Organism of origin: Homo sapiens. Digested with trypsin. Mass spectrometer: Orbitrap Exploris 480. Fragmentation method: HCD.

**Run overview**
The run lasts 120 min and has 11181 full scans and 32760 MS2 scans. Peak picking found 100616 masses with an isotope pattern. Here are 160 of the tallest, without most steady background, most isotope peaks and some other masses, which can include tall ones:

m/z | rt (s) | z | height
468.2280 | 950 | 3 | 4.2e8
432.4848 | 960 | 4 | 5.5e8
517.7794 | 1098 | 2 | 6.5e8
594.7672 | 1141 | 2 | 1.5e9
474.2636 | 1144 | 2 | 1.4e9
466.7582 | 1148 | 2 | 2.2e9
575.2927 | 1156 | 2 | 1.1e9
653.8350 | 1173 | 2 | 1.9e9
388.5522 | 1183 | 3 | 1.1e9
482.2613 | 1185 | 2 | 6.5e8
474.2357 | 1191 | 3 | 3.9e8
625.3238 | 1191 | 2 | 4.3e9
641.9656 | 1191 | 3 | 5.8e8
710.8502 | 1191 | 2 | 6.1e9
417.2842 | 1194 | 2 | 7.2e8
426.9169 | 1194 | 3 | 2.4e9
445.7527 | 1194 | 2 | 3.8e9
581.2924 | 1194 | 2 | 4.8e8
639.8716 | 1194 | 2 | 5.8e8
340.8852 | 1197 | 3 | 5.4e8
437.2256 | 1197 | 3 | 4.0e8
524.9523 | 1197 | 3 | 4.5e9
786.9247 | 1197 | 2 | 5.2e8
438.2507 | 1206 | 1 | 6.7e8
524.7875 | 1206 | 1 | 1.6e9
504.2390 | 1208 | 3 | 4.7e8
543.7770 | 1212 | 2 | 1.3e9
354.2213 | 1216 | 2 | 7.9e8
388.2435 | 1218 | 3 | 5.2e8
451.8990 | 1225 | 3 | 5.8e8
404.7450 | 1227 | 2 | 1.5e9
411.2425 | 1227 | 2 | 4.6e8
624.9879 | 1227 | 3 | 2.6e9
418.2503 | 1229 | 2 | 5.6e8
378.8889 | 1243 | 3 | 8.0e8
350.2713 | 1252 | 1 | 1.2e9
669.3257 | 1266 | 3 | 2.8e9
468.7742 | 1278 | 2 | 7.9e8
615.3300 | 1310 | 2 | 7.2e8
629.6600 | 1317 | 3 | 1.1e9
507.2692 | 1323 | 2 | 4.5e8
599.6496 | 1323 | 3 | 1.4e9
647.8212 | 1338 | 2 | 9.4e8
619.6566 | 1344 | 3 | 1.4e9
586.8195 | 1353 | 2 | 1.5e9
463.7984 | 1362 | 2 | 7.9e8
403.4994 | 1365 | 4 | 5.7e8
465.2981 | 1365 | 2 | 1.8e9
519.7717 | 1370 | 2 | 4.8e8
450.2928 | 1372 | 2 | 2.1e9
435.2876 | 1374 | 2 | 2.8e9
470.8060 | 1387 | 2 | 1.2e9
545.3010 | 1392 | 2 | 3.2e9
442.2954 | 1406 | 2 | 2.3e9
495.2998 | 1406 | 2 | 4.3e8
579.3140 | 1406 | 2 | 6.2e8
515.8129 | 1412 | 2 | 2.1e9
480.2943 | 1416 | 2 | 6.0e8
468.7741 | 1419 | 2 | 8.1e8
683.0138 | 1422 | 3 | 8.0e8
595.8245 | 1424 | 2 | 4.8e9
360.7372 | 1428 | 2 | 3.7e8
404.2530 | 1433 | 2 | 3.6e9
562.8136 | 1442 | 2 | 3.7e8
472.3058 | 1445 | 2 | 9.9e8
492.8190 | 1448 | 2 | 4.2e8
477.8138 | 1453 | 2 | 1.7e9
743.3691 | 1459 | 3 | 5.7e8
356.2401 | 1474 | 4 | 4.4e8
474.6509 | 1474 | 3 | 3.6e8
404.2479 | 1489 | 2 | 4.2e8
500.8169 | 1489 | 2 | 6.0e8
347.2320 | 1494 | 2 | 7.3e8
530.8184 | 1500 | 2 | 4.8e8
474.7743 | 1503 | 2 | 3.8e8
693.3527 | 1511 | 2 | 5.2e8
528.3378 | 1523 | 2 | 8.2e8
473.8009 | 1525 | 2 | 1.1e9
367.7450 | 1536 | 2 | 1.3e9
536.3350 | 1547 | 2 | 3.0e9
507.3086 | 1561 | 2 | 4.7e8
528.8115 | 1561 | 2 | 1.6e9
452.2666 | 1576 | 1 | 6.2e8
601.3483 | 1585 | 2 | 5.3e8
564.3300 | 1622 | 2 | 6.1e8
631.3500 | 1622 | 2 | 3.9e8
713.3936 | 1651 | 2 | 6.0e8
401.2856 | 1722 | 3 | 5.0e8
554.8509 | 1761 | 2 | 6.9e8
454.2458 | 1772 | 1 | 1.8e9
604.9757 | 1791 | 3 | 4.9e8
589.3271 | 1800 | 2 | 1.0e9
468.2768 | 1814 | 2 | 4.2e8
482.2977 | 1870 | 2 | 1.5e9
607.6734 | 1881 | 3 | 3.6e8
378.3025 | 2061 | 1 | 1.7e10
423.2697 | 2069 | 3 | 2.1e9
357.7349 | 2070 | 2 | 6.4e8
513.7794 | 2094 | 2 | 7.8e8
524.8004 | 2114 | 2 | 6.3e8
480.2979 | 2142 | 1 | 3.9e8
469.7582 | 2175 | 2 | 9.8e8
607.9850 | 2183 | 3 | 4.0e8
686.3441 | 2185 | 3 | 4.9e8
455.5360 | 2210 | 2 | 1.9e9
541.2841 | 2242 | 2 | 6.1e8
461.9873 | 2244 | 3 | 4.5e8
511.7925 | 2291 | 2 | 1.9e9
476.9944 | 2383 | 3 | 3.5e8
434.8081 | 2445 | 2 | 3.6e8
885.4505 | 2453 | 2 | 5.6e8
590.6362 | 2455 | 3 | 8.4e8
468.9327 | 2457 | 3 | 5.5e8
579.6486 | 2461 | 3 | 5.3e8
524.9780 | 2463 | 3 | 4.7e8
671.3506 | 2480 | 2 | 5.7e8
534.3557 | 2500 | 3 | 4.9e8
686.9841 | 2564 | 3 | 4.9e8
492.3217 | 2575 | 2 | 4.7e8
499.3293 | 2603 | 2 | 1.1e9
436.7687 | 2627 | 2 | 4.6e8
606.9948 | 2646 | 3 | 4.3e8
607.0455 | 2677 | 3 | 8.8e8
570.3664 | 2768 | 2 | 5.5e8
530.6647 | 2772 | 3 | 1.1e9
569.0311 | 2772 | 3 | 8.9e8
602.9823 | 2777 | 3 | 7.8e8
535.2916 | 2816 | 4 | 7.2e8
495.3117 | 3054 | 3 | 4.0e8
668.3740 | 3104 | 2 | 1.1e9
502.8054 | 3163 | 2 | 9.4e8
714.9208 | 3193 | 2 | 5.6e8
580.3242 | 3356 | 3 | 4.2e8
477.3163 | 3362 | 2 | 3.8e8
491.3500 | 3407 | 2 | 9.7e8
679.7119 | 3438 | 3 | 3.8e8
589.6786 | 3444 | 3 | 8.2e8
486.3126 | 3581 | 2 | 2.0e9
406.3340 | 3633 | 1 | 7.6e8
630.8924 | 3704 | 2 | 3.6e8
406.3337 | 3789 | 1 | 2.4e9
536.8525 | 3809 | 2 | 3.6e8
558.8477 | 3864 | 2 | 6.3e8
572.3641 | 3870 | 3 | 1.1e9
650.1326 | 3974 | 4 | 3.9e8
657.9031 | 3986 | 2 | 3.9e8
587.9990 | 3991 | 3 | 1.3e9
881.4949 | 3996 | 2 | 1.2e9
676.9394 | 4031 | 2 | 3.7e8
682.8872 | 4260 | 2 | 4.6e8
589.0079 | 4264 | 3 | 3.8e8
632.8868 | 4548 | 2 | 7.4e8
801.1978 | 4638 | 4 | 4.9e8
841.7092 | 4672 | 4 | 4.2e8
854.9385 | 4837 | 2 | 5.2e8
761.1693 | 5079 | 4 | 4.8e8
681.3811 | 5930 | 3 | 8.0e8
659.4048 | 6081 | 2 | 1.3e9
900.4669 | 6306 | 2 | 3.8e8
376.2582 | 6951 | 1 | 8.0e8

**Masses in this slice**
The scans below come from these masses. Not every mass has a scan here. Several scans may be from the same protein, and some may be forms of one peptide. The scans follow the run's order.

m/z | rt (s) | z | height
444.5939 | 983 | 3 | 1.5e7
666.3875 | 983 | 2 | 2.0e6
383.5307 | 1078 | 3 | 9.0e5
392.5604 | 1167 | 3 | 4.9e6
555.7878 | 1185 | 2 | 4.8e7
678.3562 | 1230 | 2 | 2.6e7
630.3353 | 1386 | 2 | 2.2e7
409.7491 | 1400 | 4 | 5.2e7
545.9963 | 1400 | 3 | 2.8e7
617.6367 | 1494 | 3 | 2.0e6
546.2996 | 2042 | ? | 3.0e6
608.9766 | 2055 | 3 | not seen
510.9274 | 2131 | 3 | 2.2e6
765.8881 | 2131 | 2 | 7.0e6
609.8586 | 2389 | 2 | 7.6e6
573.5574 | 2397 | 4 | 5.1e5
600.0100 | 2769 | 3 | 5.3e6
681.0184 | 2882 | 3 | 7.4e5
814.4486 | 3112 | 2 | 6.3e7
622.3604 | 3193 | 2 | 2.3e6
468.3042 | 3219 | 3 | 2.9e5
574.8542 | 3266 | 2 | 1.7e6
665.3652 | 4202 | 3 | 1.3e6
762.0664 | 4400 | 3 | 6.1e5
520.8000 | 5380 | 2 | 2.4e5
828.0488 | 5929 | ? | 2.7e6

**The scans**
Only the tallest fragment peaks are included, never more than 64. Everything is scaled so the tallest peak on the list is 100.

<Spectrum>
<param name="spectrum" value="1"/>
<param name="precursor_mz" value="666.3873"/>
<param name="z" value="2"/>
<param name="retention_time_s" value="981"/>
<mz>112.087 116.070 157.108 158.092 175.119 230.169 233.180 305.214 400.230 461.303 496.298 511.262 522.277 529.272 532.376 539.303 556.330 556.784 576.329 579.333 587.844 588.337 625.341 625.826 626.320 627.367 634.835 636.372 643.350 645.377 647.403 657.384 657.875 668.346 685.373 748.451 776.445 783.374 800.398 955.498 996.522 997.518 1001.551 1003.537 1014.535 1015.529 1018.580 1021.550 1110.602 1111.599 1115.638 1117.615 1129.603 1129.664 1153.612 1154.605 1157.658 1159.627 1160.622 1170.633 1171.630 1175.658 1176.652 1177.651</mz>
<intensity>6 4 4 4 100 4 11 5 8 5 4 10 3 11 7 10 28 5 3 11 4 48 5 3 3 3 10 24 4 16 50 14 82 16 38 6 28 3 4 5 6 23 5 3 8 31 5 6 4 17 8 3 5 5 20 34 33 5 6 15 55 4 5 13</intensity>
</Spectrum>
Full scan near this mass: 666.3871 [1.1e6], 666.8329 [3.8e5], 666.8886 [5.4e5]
Match: VK[TMTpro]DEPQRR (0.98)
From: Non-histone chromosomal protein HMG-17 (HMGN2, P05204) (or a close relative)
What each peak is: 112.087 = R-NH3 immonium, 157.108 = y1-H2O, 158.092 = y1-NH3, 175.119 = y1, 305.214 = tag ion, 511.262 = int EPQR, 532.376 = b2, 539.303 = y4-NH3, 556.330 = y4, 579.333 = b7++, 647.403 = b3, 657.384 = parent-H2O++, 657.875 = parent-NH3++, 668.346 = y5-NH3, 685.373 = y5, 748.451 = a4, 776.445 = b4, 783.374 = y6-NH3, 800.398 = y6, 1001.551 = b6, 1129.664 = a7, 1157.658 = b7

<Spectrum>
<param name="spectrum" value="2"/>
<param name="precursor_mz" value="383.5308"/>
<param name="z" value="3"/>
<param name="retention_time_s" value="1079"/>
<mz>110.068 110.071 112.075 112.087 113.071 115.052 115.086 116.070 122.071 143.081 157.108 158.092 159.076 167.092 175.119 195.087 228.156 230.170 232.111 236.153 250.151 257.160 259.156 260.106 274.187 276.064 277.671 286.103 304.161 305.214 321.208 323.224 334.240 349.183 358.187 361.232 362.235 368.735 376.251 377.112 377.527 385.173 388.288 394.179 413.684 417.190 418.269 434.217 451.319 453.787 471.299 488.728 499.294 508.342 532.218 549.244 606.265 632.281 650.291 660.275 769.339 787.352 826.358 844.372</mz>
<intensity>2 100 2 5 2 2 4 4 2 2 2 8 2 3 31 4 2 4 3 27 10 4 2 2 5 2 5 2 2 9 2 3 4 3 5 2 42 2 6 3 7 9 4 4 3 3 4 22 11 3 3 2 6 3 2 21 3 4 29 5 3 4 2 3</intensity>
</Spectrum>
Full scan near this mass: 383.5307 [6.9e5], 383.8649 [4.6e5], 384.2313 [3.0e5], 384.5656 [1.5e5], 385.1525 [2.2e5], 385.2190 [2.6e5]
Match: [TMTpro]-GHTDC[Carbamidomethyl]VR (0.99)
From: Echinoderm microtubule-associated protein-like 3 (EML3, Q32P44) (or a close relative)
What each peak is: 110.071 = H immonium, 112.087 = R-NH3 immonium, 157.108 = y1-H2O, 158.092 = y1-NH3, 175.119 = y1, 232.111 = int C[Carbamidomethyl]V-CO, 250.151 = b2++, 257.160 = y2-NH3, 260.106 = int C[Carbamidomethyl]V, 274.187 = y2, 276.064 = int DC[Carbamidomethyl], 305.214 = tag ion, 334.240 = a1, 349.183 = b4-H2O++, 358.187 = b4++, 362.235 = b1, 377.112 = int TDC[Carbamidomethyl], 377.527 = parent-H2O+++, 385.173 = y6-H2O++, 394.179 = y6++, 417.190 = y3-NH3, 434.217 = y3, 471.299 = a2, 499.294 = b2, 532.218 = y4-NH3, 549.244 = y4, 632.281 = y5-H2O, 650.291 = y5, 769.339 = y6-H2O, 787.352 = y6

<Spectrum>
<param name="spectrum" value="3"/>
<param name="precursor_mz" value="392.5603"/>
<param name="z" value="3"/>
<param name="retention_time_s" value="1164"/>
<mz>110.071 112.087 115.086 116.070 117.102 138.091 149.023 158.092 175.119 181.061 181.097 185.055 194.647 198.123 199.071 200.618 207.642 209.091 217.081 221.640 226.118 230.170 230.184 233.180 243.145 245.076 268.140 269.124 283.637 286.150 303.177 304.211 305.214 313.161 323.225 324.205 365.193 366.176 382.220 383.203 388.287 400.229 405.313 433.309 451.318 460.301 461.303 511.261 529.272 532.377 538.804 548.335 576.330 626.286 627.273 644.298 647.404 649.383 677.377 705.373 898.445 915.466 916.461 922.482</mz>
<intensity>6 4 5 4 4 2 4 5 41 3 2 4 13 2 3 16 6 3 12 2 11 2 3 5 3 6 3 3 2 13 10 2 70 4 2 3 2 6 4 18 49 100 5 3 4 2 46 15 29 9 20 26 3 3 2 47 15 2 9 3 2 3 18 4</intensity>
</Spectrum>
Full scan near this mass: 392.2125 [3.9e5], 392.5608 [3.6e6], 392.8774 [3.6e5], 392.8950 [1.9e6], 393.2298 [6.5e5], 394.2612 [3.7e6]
Relative to scan 1, this peptide measures about 156.10 Da lighter. Shared peaks include that scan's b2, b3 and y1. Shifted by that mass: that scan's y4 to 400.229 (y3 here), y5 to 529.272 (y4 here), y6 to 644.298 (y5 here).
Match: VK[TMTpro]DEPQR (0.99)
From: Non-histone chromosomal protein HMG-17 (HMGN2, P05204) (or a close relative)
What each peak is: 112.087 = R-NH3 immonium, 158.092 = y1-NH3, 175.119 = y1, 198.123 = int PQ-CO, 200.618 = y3++, 217.081 = int DE-CO, 226.118 = int PQ, 245.076 = int DE, 286.150 = y2-NH3, 303.177 = y2, 305.214 = tag ion, 324.205 = b3++, 382.220 = y3-H2O, 383.203 = y3-NH3, 400.229 = y3, 511.261 = y4-H2O, 529.272 = y4, 532.377 = b2, 538.804 = y6++, 548.335 = int K[TMTpro]D, 626.286 = y5-H2O, 627.273 = y5-NH3, 644.298 = y5, 647.404 = b3, 677.377 = int K[TMTpro]DE

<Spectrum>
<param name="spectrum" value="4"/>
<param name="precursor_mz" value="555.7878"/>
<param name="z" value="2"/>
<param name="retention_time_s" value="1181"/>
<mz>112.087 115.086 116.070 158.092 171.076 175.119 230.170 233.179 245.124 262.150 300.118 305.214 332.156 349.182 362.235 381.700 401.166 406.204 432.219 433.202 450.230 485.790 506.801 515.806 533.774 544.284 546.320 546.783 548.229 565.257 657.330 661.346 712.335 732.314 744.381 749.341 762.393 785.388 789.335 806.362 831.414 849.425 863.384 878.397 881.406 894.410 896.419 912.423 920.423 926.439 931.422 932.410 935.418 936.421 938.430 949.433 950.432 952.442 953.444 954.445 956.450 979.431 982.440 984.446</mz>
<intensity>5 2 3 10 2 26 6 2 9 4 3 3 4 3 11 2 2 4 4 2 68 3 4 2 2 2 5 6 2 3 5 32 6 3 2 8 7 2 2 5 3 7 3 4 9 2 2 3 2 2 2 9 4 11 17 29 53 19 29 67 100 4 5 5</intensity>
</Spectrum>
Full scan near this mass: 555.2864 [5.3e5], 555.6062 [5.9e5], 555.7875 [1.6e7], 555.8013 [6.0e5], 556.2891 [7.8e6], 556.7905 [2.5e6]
Match: [TMTpro]-GPSDTSSR (0.99)
From: Smoothelin (SMTN, P53814)
What each peak is: 112.087 = R-NH3 immonium, 158.092 = y1-NH3, 175.119 = y1, 245.124 = y2-NH3, 262.150 = y2, 300.118 = int PSD, 305.214 = tag ion, 332.156 = y3-NH3, 349.182 = y3, 362.235 = b1, 401.166 = int PSDT, 432.219 = y4-H2O, 433.202 = y4-NH3, 450.230 = y4, 546.320 = b3, 546.783 = parent-H2O++, 548.229 = y5-NH3, 565.257 = y5, 661.346 = b4, 732.314 = y7-NH3, 744.381 = b5-H2O, 749.341 = y7, 762.393 = b5, 831.414 = b6-H2O, 849.425 = b6

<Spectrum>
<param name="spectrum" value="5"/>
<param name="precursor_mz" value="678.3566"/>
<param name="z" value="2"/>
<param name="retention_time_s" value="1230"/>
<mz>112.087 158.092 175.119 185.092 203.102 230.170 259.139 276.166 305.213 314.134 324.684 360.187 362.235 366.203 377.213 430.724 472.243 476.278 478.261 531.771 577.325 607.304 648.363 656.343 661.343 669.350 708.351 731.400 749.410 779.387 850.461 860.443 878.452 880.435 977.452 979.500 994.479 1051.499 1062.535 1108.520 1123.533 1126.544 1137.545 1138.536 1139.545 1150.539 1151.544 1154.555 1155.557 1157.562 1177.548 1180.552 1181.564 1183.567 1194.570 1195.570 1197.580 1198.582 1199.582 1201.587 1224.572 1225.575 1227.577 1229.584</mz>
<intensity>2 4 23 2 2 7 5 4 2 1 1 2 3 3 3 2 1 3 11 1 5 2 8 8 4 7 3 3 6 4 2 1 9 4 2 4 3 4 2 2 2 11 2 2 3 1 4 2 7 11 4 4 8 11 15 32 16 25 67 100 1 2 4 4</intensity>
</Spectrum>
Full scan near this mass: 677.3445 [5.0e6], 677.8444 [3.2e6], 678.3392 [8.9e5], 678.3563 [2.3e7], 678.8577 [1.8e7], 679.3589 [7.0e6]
Match: [TMTpro]-GNTATETTTR (0.99)
From: Smoothelin (SMTN, P53814)
What each peak is: 112.087 = R-NH3 immonium, 158.092 = y1-NH3, 175.119 = y1, 259.139 = y2-NH3, 276.166 = y2, 305.213 = tag ion, 360.187 = y3-NH3, 362.235 = b1, 377.213 = y3, 476.278 = b2, 478.261 = y4, 577.325 = b3, 607.304 = y5, 648.363 = b4, 669.350 = parent-H2O++, 708.351 = y6, 731.400 = b5-H2O, 749.410 = b5, 779.387 = y7, 850.461 = a6, 860.443 = b6-H2O, 878.452 = b6, 880.435 = y8, 977.452 = y9-NH3, 979.500 = b7, 994.479 = y9, 1062.535 = b8-H2O

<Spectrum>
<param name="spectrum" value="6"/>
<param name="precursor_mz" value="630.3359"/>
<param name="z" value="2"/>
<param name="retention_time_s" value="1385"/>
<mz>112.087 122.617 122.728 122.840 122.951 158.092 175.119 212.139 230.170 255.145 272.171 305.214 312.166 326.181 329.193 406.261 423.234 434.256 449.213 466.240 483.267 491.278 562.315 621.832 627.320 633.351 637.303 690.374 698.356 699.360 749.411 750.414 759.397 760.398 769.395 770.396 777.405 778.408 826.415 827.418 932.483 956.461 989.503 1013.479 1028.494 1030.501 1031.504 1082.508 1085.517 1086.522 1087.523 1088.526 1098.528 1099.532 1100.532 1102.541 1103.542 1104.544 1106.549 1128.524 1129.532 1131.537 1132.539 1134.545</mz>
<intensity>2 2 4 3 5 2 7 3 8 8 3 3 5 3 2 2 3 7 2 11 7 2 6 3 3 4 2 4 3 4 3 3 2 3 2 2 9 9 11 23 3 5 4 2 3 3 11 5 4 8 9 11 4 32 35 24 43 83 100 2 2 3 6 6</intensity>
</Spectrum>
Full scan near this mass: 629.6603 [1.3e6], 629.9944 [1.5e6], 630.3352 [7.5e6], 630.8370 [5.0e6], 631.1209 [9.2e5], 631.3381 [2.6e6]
Match: [TMTpro]-EGAAGSPGGPR (0.99)
From: Smoothelin (SMTN, P53814)
What each peak is: 112.087 = R-NH3 immonium, 158.092 = y1-NH3, 175.119 = y1, 255.145 = y2-NH3, 272.171 = y2, 305.214 = tag ion, 312.166 = y3-NH3, 329.193 = y3, 406.261 = a1, 434.256 = b1, 466.240 = y5-NH3, 483.267 = y5, 491.278 = b2, 562.315 = b3, 627.320 = y7, 633.351 = b4, 690.374 = b5, 698.356 = y8, 749.411 = a6, 759.397 = b6-H2O, 769.395 = y9, 777.405 = b6, 826.415 = y10

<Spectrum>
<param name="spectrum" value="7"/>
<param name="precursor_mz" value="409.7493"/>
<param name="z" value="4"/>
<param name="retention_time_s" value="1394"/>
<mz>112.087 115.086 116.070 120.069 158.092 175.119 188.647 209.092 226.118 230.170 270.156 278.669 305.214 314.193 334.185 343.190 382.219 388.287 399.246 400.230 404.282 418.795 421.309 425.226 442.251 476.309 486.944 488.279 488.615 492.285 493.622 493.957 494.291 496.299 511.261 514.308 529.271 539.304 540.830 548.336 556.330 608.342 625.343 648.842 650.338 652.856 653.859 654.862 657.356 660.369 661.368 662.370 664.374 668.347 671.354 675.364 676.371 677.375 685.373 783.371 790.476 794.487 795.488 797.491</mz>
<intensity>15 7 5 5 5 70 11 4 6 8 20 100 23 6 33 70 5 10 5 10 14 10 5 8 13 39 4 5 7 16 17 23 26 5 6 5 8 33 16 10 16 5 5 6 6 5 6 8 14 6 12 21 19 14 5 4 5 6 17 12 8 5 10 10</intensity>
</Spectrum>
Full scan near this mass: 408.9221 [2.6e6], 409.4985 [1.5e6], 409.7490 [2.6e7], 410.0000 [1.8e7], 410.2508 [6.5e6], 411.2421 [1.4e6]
Relative to scan 1, this peptide measures about 304.21 Da heavier. Recurring here: that scan's y1, y4 and y5.
Match: [TMTpro]-VK[TMTpro]DEPQRR (0.99)
From: Non-histone chromosomal protein HMG-17 (HMGN2, P05204) (or a close relative)
What each peak is: 112.087 = R-NH3 immonium, 158.092 = y1-NH3, 175.119 = y1, 226.118 = int PQ, 270.156 = y4-NH3++, 278.669 = y4++, 305.214 = tag ion, 314.193 = y2-NH3, 334.185 = y5-H2O++, 343.190 = y5++, 382.219 = int PQR, 404.282 = b1, 418.795 = b2++, 442.251 = y3-NH3, 476.309 = b3++, 511.261 = int EPQR, 539.304 = y4-NH3, 540.830 = b4++, 548.336 = int K[TMTpro]D, 556.330 = y4, 608.342 = y7-NH3++, 668.347 = y5-NH3, 677.375 = int K[TMTpro]DE, 685.373 = y5, 783.371 = y6-NH3

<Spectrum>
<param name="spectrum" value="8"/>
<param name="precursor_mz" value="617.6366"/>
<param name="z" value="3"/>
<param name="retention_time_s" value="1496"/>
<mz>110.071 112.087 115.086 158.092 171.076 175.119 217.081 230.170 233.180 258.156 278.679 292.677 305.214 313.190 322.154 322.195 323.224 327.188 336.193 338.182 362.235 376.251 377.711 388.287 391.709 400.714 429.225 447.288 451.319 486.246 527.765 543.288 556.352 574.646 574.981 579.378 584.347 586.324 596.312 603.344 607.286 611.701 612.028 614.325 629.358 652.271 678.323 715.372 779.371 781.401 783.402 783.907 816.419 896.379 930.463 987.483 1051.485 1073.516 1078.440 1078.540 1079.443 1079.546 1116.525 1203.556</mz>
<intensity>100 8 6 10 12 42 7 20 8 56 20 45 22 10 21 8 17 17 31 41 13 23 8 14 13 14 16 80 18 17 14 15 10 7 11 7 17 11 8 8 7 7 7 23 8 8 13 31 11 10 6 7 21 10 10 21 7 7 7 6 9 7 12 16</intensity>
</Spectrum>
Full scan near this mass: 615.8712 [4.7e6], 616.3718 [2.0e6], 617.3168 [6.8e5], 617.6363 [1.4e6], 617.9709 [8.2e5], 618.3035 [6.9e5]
Match: [TMTpro]-AAHSEGNTTAGLDM[Oxidation]R (0.99)
From: T-complex protein 1 subunit beta (CCT2, P78371)
What each peak is: 110.071 = H immonium, 112.087 = R-NH3 immonium, 158.092 = y1-NH3, 175.119 = y1, 217.081 = int SE, 258.156 = y2-CH4SO, 292.677 = b3++, 305.214 = tag ion, 322.154 = y2, 327.188 = b4-H2O++, 336.193 = b4++, 376.251 = b1, 391.709 = b5-H2O++, 400.714 = b5++, 429.225 = b6++, 447.288 = b2, 486.246 = b7++, 527.765 = b8-H2O++, 543.288 = y5-CH4SO, 556.352 = a3, 584.347 = b3, 607.286 = y5, 614.325 = y6-CH4SO, 678.323 = y6, 715.372 = y7-CH4SO, 779.371 = y7, 816.419 = y8-CH4SO, 930.463 = y9-CH4SO, 987.483 = y10-CH4SO, 1051.485 = y10, 1116.525 = y11-CH4SO, 1203.556 = y12-CH4SO

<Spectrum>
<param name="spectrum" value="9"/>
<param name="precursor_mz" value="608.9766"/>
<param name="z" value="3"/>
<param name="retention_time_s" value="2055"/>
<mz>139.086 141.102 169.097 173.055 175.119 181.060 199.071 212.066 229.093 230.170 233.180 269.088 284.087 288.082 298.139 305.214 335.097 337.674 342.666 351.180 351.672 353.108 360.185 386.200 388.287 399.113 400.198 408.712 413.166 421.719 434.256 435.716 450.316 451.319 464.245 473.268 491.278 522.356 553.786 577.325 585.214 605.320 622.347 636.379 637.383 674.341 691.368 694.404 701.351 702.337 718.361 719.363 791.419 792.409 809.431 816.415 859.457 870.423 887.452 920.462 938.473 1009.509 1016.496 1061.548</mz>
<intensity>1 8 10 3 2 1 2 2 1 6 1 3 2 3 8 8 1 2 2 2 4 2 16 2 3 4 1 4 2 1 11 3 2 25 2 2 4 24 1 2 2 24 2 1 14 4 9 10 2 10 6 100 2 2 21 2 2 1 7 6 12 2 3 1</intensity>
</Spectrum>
Match: [TMTpro]-EGNNPAEN[Deamidated]GDAK[TMTpro] (0.99)
From: Non-histone chromosomal protein HMG-17 (HMGN2, P05204)
What each peak is: 141.102 = int PA-CO, 169.097 = int PA, 173.055 = int N[Deamidated]G, 229.093 = int NN, 288.082 = int N[Deamidated]GD, 298.139 = int PAE, 305.214 = tag ion, 413.166 = int PAEN[Deamidated], 434.256 = b1, 451.319 = y1, 473.268 = b2-H2O, 491.278 = b2, 522.356 = y2, 553.786 = y8++, 577.325 = a3, 585.214 = int PAEN[Deamidated]GD, 605.320 = b3, 637.383 = y3, 691.368 = a4, 694.404 = y4, 701.351 = b4-H2O, 702.337 = b4-NH3, 719.363 = b4, 791.419 = y5-H2O, 792.409 = y5-NH3, 809.431 = y5, 816.415 = b5, 859.457 = a6, 870.423 = b6-NH3, 887.452 = b6, 920.462 = y6-H2O, 938.473 = y6, 1009.509 = y7, 1016.496 = b7

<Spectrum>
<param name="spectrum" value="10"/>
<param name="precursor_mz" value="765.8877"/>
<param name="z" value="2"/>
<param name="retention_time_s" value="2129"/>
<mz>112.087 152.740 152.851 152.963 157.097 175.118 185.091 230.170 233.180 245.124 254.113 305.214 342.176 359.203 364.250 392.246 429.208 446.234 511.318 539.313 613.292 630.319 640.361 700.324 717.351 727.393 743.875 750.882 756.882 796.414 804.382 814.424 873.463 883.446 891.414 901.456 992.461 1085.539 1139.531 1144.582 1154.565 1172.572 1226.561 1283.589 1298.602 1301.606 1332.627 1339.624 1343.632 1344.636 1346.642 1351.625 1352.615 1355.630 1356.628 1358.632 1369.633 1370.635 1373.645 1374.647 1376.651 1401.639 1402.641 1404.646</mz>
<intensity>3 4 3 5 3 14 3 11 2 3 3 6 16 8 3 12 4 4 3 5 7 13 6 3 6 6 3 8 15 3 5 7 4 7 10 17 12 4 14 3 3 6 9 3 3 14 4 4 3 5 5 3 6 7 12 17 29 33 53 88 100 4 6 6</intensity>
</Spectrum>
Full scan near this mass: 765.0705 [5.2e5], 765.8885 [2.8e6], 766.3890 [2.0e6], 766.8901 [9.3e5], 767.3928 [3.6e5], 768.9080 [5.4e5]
Match: [TMTpro]-SFTSSSPSSPSR (0.99)
From: Sorbin and SH3 domain-containing protein 2 (SORBS2, O94875)
What each peak is: 112.087 = R-NH3 immonium, 175.118 = y1, 245.124 = y2-NH3, 305.214 = tag ion, 342.176 = y3-NH3, 359.203 = y3, 364.250 = a1, 392.246 = b1, 429.208 = y4-NH3, 446.234 = y4, 511.318 = a2, 539.313 = b2, 613.292 = y6-NH3, 630.319 = y6, 640.361 = b3, 700.324 = y7-NH3, 717.351 = y7, 727.393 = b4, 756.882 = parent-H2O++, 796.414 = b5-H2O, 804.382 = y8, 814.424 = b5, 873.463 = a6, 883.446 = b6-H2O, 891.414 = y9, 901.456 = b6, 992.461 = y10, 1085.539 = b8, 1139.531 = y11, 1144.582 = a9, 1154.565 = b9-H2O, 1172.572 = b9

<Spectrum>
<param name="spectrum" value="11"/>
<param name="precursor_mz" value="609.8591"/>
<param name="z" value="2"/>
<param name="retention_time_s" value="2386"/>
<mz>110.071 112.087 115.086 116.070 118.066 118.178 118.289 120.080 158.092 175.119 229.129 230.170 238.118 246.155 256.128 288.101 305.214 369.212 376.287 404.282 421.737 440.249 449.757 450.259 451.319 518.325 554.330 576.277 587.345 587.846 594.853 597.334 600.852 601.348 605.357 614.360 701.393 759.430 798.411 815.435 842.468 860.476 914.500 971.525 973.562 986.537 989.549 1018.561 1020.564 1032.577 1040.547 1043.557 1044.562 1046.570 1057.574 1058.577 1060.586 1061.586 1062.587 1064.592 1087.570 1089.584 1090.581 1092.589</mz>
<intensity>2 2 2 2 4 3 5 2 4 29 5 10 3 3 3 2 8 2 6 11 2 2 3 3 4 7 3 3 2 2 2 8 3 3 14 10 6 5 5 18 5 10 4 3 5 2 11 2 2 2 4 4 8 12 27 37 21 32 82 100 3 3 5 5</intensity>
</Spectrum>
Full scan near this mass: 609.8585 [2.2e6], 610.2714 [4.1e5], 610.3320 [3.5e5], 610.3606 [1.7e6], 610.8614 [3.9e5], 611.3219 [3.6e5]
Match: [TMTpro]-VNSPGTLAR (0.99)
From: Smoothelin (SMTN, P53814)
What each peak is: 112.087 = R-NH3 immonium, 158.092 = y1-NH3, 175.119 = y1, 229.129 = y2-NH3, 238.118 = int PGT-H2O, 246.155 = y2, 256.128 = int PGT, 305.214 = tag ion, 369.212 = int PGTL, 376.287 = a1, 404.282 = b1, 440.249 = int PGTLA, 518.325 = b2, 587.345 = b3-H2O, 597.334 = y6-NH3, 600.852 = parent-H2O++, 601.348 = parent-NH3++, 605.357 = b3, 614.360 = y6, 701.393 = y7, 759.430 = b5, 798.411 = y8-NH3, 815.435 = y8, 842.468 = b6-H2O, 860.476 = b6, 973.562 = b7

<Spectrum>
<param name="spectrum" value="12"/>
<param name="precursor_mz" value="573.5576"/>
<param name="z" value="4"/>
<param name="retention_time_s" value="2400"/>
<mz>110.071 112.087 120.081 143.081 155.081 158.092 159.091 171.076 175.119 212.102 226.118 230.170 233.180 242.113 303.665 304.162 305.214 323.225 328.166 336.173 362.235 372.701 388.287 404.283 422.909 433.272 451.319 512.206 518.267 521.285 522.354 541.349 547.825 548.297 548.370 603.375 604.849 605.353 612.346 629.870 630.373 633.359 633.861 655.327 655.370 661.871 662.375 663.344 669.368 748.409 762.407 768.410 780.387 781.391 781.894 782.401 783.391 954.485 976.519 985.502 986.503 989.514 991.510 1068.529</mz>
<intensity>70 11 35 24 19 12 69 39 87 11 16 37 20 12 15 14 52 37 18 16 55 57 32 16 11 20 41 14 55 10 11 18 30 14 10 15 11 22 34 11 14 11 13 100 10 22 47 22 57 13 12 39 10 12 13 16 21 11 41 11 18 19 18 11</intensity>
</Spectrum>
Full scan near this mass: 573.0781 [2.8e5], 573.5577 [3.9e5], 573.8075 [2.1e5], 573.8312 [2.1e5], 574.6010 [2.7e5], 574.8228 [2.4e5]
Match: [TMTpro]-QDNK[TMTpro]ENWLHSQQR (0.99)
From: Smoothelin (SMTN, P53814)
What each peak is: 110.071 = H immonium, 112.087 = R-NH3 immonium, 158.092 = y1-NH3, 159.091 = W immonium, 175.119 = y1, 305.214 = tag ion, 328.166 = y5++, 433.272 = b1, 518.267 = y4, 547.825 = b4++, 548.297 = b2, 612.346 = b5++, 655.327 = y5, 662.375 = int DNK[TMTpro], 669.368 = b6++, 762.407 = b7++, 768.410 = y6, 954.485 = y7, 986.503 = b11-NH3++, 1068.529 = y8

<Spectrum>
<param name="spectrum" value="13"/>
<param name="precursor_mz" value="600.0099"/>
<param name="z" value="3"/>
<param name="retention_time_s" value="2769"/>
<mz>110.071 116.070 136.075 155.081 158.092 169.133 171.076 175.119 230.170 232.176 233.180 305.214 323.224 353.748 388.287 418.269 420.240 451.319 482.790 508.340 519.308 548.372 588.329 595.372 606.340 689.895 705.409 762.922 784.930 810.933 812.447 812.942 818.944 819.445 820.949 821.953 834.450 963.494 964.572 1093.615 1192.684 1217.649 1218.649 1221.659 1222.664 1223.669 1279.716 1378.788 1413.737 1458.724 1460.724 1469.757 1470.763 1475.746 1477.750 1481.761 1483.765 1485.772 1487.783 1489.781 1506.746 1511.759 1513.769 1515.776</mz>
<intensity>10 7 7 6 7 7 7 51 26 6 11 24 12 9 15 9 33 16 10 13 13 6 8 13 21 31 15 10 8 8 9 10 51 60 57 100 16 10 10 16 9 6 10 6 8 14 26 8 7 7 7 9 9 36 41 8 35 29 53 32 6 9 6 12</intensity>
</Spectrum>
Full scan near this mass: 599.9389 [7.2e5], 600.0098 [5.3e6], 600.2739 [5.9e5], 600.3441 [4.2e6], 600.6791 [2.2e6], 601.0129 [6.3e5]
Match: [TMTpro]-DVSVEEEK[TMTpro]VR (0.99)
From: Cytochrome b-245 chaperone 1 (CYBC1, Q9BQA9)
What each peak is: 158.092 = y1-NH3, 175.119 = y1, 305.214 = tag ion, 353.748 = y3++, 418.269 = y4++, 420.240 = b1, 482.790 = y5++, 519.308 = b2, 588.329 = b3-H2O, 606.340 = b3, 689.895 = y9++, 705.409 = b4, 762.922 = b8++, 834.450 = b5, 963.494 = b6, 964.572 = y5, 1093.615 = y6, 1192.684 = y7, 1279.716 = y8, 1378.788 = y9

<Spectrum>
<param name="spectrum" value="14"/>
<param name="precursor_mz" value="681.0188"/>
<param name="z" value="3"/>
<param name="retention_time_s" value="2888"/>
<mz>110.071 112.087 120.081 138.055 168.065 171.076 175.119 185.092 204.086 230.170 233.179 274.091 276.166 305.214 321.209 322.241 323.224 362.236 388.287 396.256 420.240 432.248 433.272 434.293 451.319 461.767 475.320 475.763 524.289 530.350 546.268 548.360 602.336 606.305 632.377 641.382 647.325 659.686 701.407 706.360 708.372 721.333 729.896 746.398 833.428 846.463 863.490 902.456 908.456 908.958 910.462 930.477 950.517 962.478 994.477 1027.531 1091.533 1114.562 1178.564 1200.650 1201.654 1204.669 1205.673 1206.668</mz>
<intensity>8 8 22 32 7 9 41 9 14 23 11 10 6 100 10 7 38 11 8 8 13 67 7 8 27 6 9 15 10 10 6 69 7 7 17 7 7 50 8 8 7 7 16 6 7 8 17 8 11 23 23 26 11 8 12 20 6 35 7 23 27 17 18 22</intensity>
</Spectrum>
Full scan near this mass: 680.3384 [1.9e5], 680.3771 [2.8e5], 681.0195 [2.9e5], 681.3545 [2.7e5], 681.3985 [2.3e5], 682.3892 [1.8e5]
Match: [TMTpro]-RISSDSPPSVQFM[Oxidation]NR (0.90)
From: C-X-C motif chemokine 16 (CXCL16, Q9H2A7)
What each peak is: 112.087 = R-NH3 immonium, 120.081 = F immonium, 175.119 = y1, 305.214 = tag ion, 432.248 = b5++, 475.763 = b6++, 524.289 = b7++, 546.268 = y9++, 647.325 = y5-CH4SO, 659.686 = parent-CH4SO+++, 729.896 = b11++, 746.398 = y6-CH4SO, 833.428 = y7-CH4SO, 846.463 = b5-NH3, 863.490 = b5, 930.477 = y8-CH4SO, 950.517 = b6, 994.477 = y8, 1027.531 = y9-CH4SO, 1091.533 = y9, 1114.562 = y10-CH4SO, 1178.564 = y10

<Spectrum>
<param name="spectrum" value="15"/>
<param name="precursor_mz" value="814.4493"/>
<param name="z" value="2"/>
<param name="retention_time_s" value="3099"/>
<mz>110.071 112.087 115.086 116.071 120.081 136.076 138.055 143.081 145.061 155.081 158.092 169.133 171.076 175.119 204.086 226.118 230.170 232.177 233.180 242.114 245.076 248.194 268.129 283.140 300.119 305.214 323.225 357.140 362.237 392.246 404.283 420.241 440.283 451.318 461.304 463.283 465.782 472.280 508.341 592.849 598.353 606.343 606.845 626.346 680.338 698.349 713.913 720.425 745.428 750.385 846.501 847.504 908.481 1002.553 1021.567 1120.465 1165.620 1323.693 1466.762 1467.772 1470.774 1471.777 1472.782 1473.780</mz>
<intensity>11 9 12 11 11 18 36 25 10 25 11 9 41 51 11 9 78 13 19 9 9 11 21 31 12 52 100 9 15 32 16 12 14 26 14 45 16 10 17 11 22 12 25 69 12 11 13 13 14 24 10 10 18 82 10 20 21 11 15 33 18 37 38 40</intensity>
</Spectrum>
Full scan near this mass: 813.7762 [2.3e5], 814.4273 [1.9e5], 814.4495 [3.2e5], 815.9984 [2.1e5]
Match: none found

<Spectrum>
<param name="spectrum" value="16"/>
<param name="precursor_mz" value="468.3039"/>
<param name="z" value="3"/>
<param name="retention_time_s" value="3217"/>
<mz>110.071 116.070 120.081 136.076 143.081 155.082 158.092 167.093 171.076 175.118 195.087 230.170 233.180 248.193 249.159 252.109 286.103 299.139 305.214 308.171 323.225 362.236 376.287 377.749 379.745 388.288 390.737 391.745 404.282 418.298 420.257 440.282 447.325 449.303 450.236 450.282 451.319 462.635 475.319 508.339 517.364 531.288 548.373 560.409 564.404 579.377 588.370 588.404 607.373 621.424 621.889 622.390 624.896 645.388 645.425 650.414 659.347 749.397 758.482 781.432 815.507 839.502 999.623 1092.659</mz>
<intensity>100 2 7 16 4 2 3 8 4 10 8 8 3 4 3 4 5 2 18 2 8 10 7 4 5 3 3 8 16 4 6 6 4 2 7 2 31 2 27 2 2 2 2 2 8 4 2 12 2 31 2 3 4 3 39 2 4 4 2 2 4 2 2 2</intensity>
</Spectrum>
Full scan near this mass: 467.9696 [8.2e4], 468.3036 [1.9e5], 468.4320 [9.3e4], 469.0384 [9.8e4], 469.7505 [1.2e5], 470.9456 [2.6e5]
Match: [TMTpro]-VALGHGLK[TMTpro] (0.99)
From: FACT complex subunit SSRP1 (SSRP1, Q08945)
What each peak is: 110.071 = H immonium, 167.093 = int GH-CO, 195.087 = int GH, 252.109 = int GHG, 305.214 = tag ion, 308.171 = int LGH, 376.287 = a1, 379.745 = y4++, 391.745 = b5++, 404.282 = b1, 420.257 = b6++, 447.325 = a2, 451.319 = y1, 475.319 = b2, 560.409 = a3, 564.404 = y2, 588.404 = b3, 621.424 = y3, 645.425 = b4, 758.482 = y4, 815.507 = y5, 839.502 = b6, 999.623 = y7

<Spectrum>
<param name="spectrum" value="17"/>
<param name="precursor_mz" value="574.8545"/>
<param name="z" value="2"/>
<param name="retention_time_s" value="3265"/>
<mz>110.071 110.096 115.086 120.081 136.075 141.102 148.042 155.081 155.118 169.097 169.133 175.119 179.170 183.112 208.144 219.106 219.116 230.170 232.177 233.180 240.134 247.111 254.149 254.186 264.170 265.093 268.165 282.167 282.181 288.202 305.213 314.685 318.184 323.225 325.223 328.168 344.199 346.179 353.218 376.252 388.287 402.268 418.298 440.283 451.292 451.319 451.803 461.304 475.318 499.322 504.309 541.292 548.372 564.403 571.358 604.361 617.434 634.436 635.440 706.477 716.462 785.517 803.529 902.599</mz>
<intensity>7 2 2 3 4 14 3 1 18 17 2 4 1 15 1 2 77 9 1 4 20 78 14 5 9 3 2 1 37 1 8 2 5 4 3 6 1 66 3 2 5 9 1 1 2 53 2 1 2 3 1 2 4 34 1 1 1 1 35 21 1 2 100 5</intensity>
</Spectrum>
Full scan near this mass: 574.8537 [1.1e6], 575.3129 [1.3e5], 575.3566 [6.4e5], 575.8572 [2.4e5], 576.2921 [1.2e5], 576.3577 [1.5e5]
Match: M[Oxidation]VVPAALK[TMTpro] (0.99)
From: Large ribosomal subunit protein uL13 (RPL13A, P40429) (or a close relative)
What each peak is: 141.102 = int PA-CO, 169.097 = int PA, 183.112 = b2-CH4SO, 219.116 = a2, 240.134 = int PAA, 247.111 = b2, 268.165 = int VPA, 282.181 = b3-CH4SO, 305.213 = tag ion, 318.184 = a3, 328.168 = b3-H2O, 346.179 = b3, 353.218 = int PAAL, 402.268 = y5++, 451.319 = y1, 451.803 = y6++, 564.403 = y2, 617.434 = y3-H2O, 635.440 = y3, 706.477 = y4, 803.529 = y5, 902.599 = y6

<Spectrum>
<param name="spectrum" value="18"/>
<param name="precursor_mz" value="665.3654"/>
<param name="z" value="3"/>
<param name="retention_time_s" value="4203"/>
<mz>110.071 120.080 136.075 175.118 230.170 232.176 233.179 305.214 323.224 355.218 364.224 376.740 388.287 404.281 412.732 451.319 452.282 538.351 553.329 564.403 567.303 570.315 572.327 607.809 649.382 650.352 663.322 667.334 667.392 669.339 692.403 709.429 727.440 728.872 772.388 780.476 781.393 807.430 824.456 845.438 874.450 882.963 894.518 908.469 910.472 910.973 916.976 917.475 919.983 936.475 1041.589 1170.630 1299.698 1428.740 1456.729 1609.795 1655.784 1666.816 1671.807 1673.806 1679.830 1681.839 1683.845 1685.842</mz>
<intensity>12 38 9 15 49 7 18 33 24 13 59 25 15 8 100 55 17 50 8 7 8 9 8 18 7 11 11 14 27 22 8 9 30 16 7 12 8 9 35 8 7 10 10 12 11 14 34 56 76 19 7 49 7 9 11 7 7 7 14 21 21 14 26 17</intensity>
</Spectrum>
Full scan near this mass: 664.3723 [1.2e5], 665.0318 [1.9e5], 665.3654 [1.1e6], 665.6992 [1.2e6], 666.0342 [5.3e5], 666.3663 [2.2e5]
Match: [TMTpro]-FTRN[Deamidated]EFNLESK[TMTpro] (0.99)
From: Ras-related protein Rab-11B (RAB11B, Q15907) (or a close relative)
What each peak is: 120.080 = F immonium, 305.214 = tag ion, 355.218 = b3++, 412.732 = b4++, 451.319 = y1, 452.282 = b1, 538.351 = y2, 553.329 = b2, 607.809 = b7++, 649.382 = y3-H2O, 667.392 = y3, 692.403 = b3-NH3, 709.429 = b3, 728.872 = b9++, 772.388 = b10++, 780.476 = y4, 807.430 = b4-NH3, 824.456 = b4, 894.518 = y5, 936.475 = b5-NH3, 1041.589 = y6, 1170.630 = y7, 1428.740 = a9, 1456.729 = b9

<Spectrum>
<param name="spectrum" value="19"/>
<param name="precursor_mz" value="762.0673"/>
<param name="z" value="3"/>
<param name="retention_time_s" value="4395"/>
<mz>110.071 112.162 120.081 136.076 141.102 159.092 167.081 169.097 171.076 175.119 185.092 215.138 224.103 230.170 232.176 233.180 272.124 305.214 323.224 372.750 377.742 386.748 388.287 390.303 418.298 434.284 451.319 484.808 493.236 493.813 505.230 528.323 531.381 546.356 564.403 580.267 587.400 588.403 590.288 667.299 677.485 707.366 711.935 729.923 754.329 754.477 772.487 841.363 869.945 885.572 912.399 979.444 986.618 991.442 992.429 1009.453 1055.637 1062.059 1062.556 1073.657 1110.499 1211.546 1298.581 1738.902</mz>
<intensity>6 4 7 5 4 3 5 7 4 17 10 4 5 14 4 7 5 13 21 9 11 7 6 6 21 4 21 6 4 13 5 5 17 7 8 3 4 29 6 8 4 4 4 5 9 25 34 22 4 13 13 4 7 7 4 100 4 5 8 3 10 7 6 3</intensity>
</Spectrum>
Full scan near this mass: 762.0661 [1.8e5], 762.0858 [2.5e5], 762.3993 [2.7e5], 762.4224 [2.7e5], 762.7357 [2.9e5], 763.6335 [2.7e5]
Match: [TMTpro]-LLGPSLTSTTPASSSSGSSSR (0.99)
From: Smoothelin (SMTN, P53814)
What each peak is: 141.102 = int PA-CO, 167.081 = int PS-H2O, 169.097 = int PA, 175.119 = y1, 185.092 = int PS, 215.138 = int LT, 305.214 = tag ion, 390.303 = a1, 418.298 = b1, 493.236 = y5, 505.230 = y11++, 531.381 = b2, 580.267 = y6, 588.403 = b3, 667.299 = y7, 754.329 = y8, 754.477 = b5-H2O, 772.487 = b5, 841.363 = y9, 885.572 = b6, 912.399 = y10, 986.618 = b7, 991.442 = y11-H2O, 992.429 = y11-NH3, 1009.453 = y11, 1055.637 = b8-H2O, 1073.657 = b8, 1110.499 = y12, 1211.546 = y13, 1298.581 = y14

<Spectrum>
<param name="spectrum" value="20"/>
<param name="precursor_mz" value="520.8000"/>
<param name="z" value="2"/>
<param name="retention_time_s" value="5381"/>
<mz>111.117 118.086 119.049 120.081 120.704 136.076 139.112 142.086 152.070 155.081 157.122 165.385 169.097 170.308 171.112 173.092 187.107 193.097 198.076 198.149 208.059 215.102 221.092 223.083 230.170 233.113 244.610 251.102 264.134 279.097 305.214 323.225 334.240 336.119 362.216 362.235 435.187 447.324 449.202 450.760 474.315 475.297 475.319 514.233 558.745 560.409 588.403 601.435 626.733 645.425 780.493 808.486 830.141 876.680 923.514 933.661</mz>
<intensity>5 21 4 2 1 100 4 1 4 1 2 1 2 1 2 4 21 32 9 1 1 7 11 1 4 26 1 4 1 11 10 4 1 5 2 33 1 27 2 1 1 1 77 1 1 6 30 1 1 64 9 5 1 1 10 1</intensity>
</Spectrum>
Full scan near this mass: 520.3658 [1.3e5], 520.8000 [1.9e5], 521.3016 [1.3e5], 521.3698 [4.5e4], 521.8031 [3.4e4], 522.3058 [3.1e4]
Match: [TMTpro]-GIIGYDV (0.99)
From: ATP synthase F(0) complex subunit g, mitochondrial (ATP5MG, O75964)
What each peak is: 118.086 = y1, 136.076 = Y immonium, 171.112 = int IG, 193.097 = int GY-CO, 215.102 = y2-H2O, 221.092 = int GY, 233.113 = y2, 251.102 = int YD-CO, 279.097 = int YD, 305.214 = tag ion, 334.240 = a1, 336.119 = int GYD, 362.235 = b1, 435.187 = y4-H2O, 447.324 = a2, 449.202 = int IGYD, 475.319 = b2, 560.409 = a3, 588.403 = b3, 645.425 = b4, 780.493 = a5, 808.486 = b5, 923.514 = b6

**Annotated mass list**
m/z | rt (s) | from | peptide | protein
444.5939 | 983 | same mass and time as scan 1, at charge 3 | VK[TMTpro]DEPQRR | HMGN2 (or a close relative)
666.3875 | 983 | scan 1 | VK[TMTpro]DEPQRR | HMGN2 (or a close relative)
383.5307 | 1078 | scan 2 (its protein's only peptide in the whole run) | [TMTpro]-GHTDC[Carbamidomethyl]VR | EML3 (or a close relative) (rests on one peptide)
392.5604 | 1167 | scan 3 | VK[TMTpro]DEPQR | HMGN2 (or a close relative)
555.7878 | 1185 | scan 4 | [TMTpro]-GPSDTSSR | SMTN
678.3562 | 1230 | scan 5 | [TMTpro]-GNTATETTTR | SMTN
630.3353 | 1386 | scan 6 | [TMTpro]-EGAAGSPGGPR | SMTN
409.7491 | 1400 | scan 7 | [TMTpro]-VK[TMTpro]DEPQRR | HMGN2 (or a close relative)
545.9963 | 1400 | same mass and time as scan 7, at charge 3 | [TMTpro]-VK[TMTpro]DEPQRR | HMGN2 (or a close relative)
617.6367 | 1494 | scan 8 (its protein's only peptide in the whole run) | [TMTpro]-AAHSEGNTTAGLDM[Oxidation]R | CCT2 (rests on one peptide)
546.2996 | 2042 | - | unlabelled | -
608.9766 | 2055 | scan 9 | [TMTpro]-EGNNPAEN[Deamidated]GDAK[TMTpro] | HMGN2
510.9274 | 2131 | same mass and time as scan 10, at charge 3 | [TMTpro]-SFTSSSPSSPSR | SORBS2
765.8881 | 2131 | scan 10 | [TMTpro]-SFTSSSPSSPSR | SORBS2
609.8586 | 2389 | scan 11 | [TMTpro]-VNSPGTLAR | SMTN
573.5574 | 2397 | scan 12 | [TMTpro]-QDNK[TMTpro]ENWLHSQQR | SMTN
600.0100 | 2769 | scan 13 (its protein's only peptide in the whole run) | [TMTpro]-DVSVEEEK[TMTpro]VR | CYBC1 (rests on one peptide)
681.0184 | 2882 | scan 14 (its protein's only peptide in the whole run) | [TMTpro]-RISSDSPPSVQFM[Oxidation]NR | CXCL16 (rests on one peptide)
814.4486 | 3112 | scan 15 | unlabelled | -
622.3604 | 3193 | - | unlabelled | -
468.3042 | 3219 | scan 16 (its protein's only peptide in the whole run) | [TMTpro]-VALGHGLK[TMTpro] | SSRP1 (rests on one peptide)
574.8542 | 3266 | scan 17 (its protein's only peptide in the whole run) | M[Oxidation]VVPAALK[TMTpro] | RPL13A (or a close relative) (rests on one peptide)
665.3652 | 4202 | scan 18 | [TMTpro]-FTRN[Deamidated]EFNLESK[TMTpro] | RAB11B (or a close relative)
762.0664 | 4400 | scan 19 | [TMTpro]-LLGPSLTSTTPASSSSGSSSR | SMTN
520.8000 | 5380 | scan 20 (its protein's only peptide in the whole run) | [TMTpro]-GIIGYDV | ATP5MG (rests on one peptide)
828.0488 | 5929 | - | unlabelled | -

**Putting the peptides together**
- Scans 1, 3, 7 and 9: 3 peptides of Non-histone chromosomal protein HMG-17 (HMGN2, P05204). These scans cover residues 17-24 and 65-76 of its 90 residues. 2 of the peptides could also come from a close relative.
- Scans 4, 5, 6, 11, 12 and 19: 6 peptides of Smoothelin (SMTN, P53814). These scans cover residues 59-71, 364-392, 512-520, 643-652 and 774-784 of its 917 residues.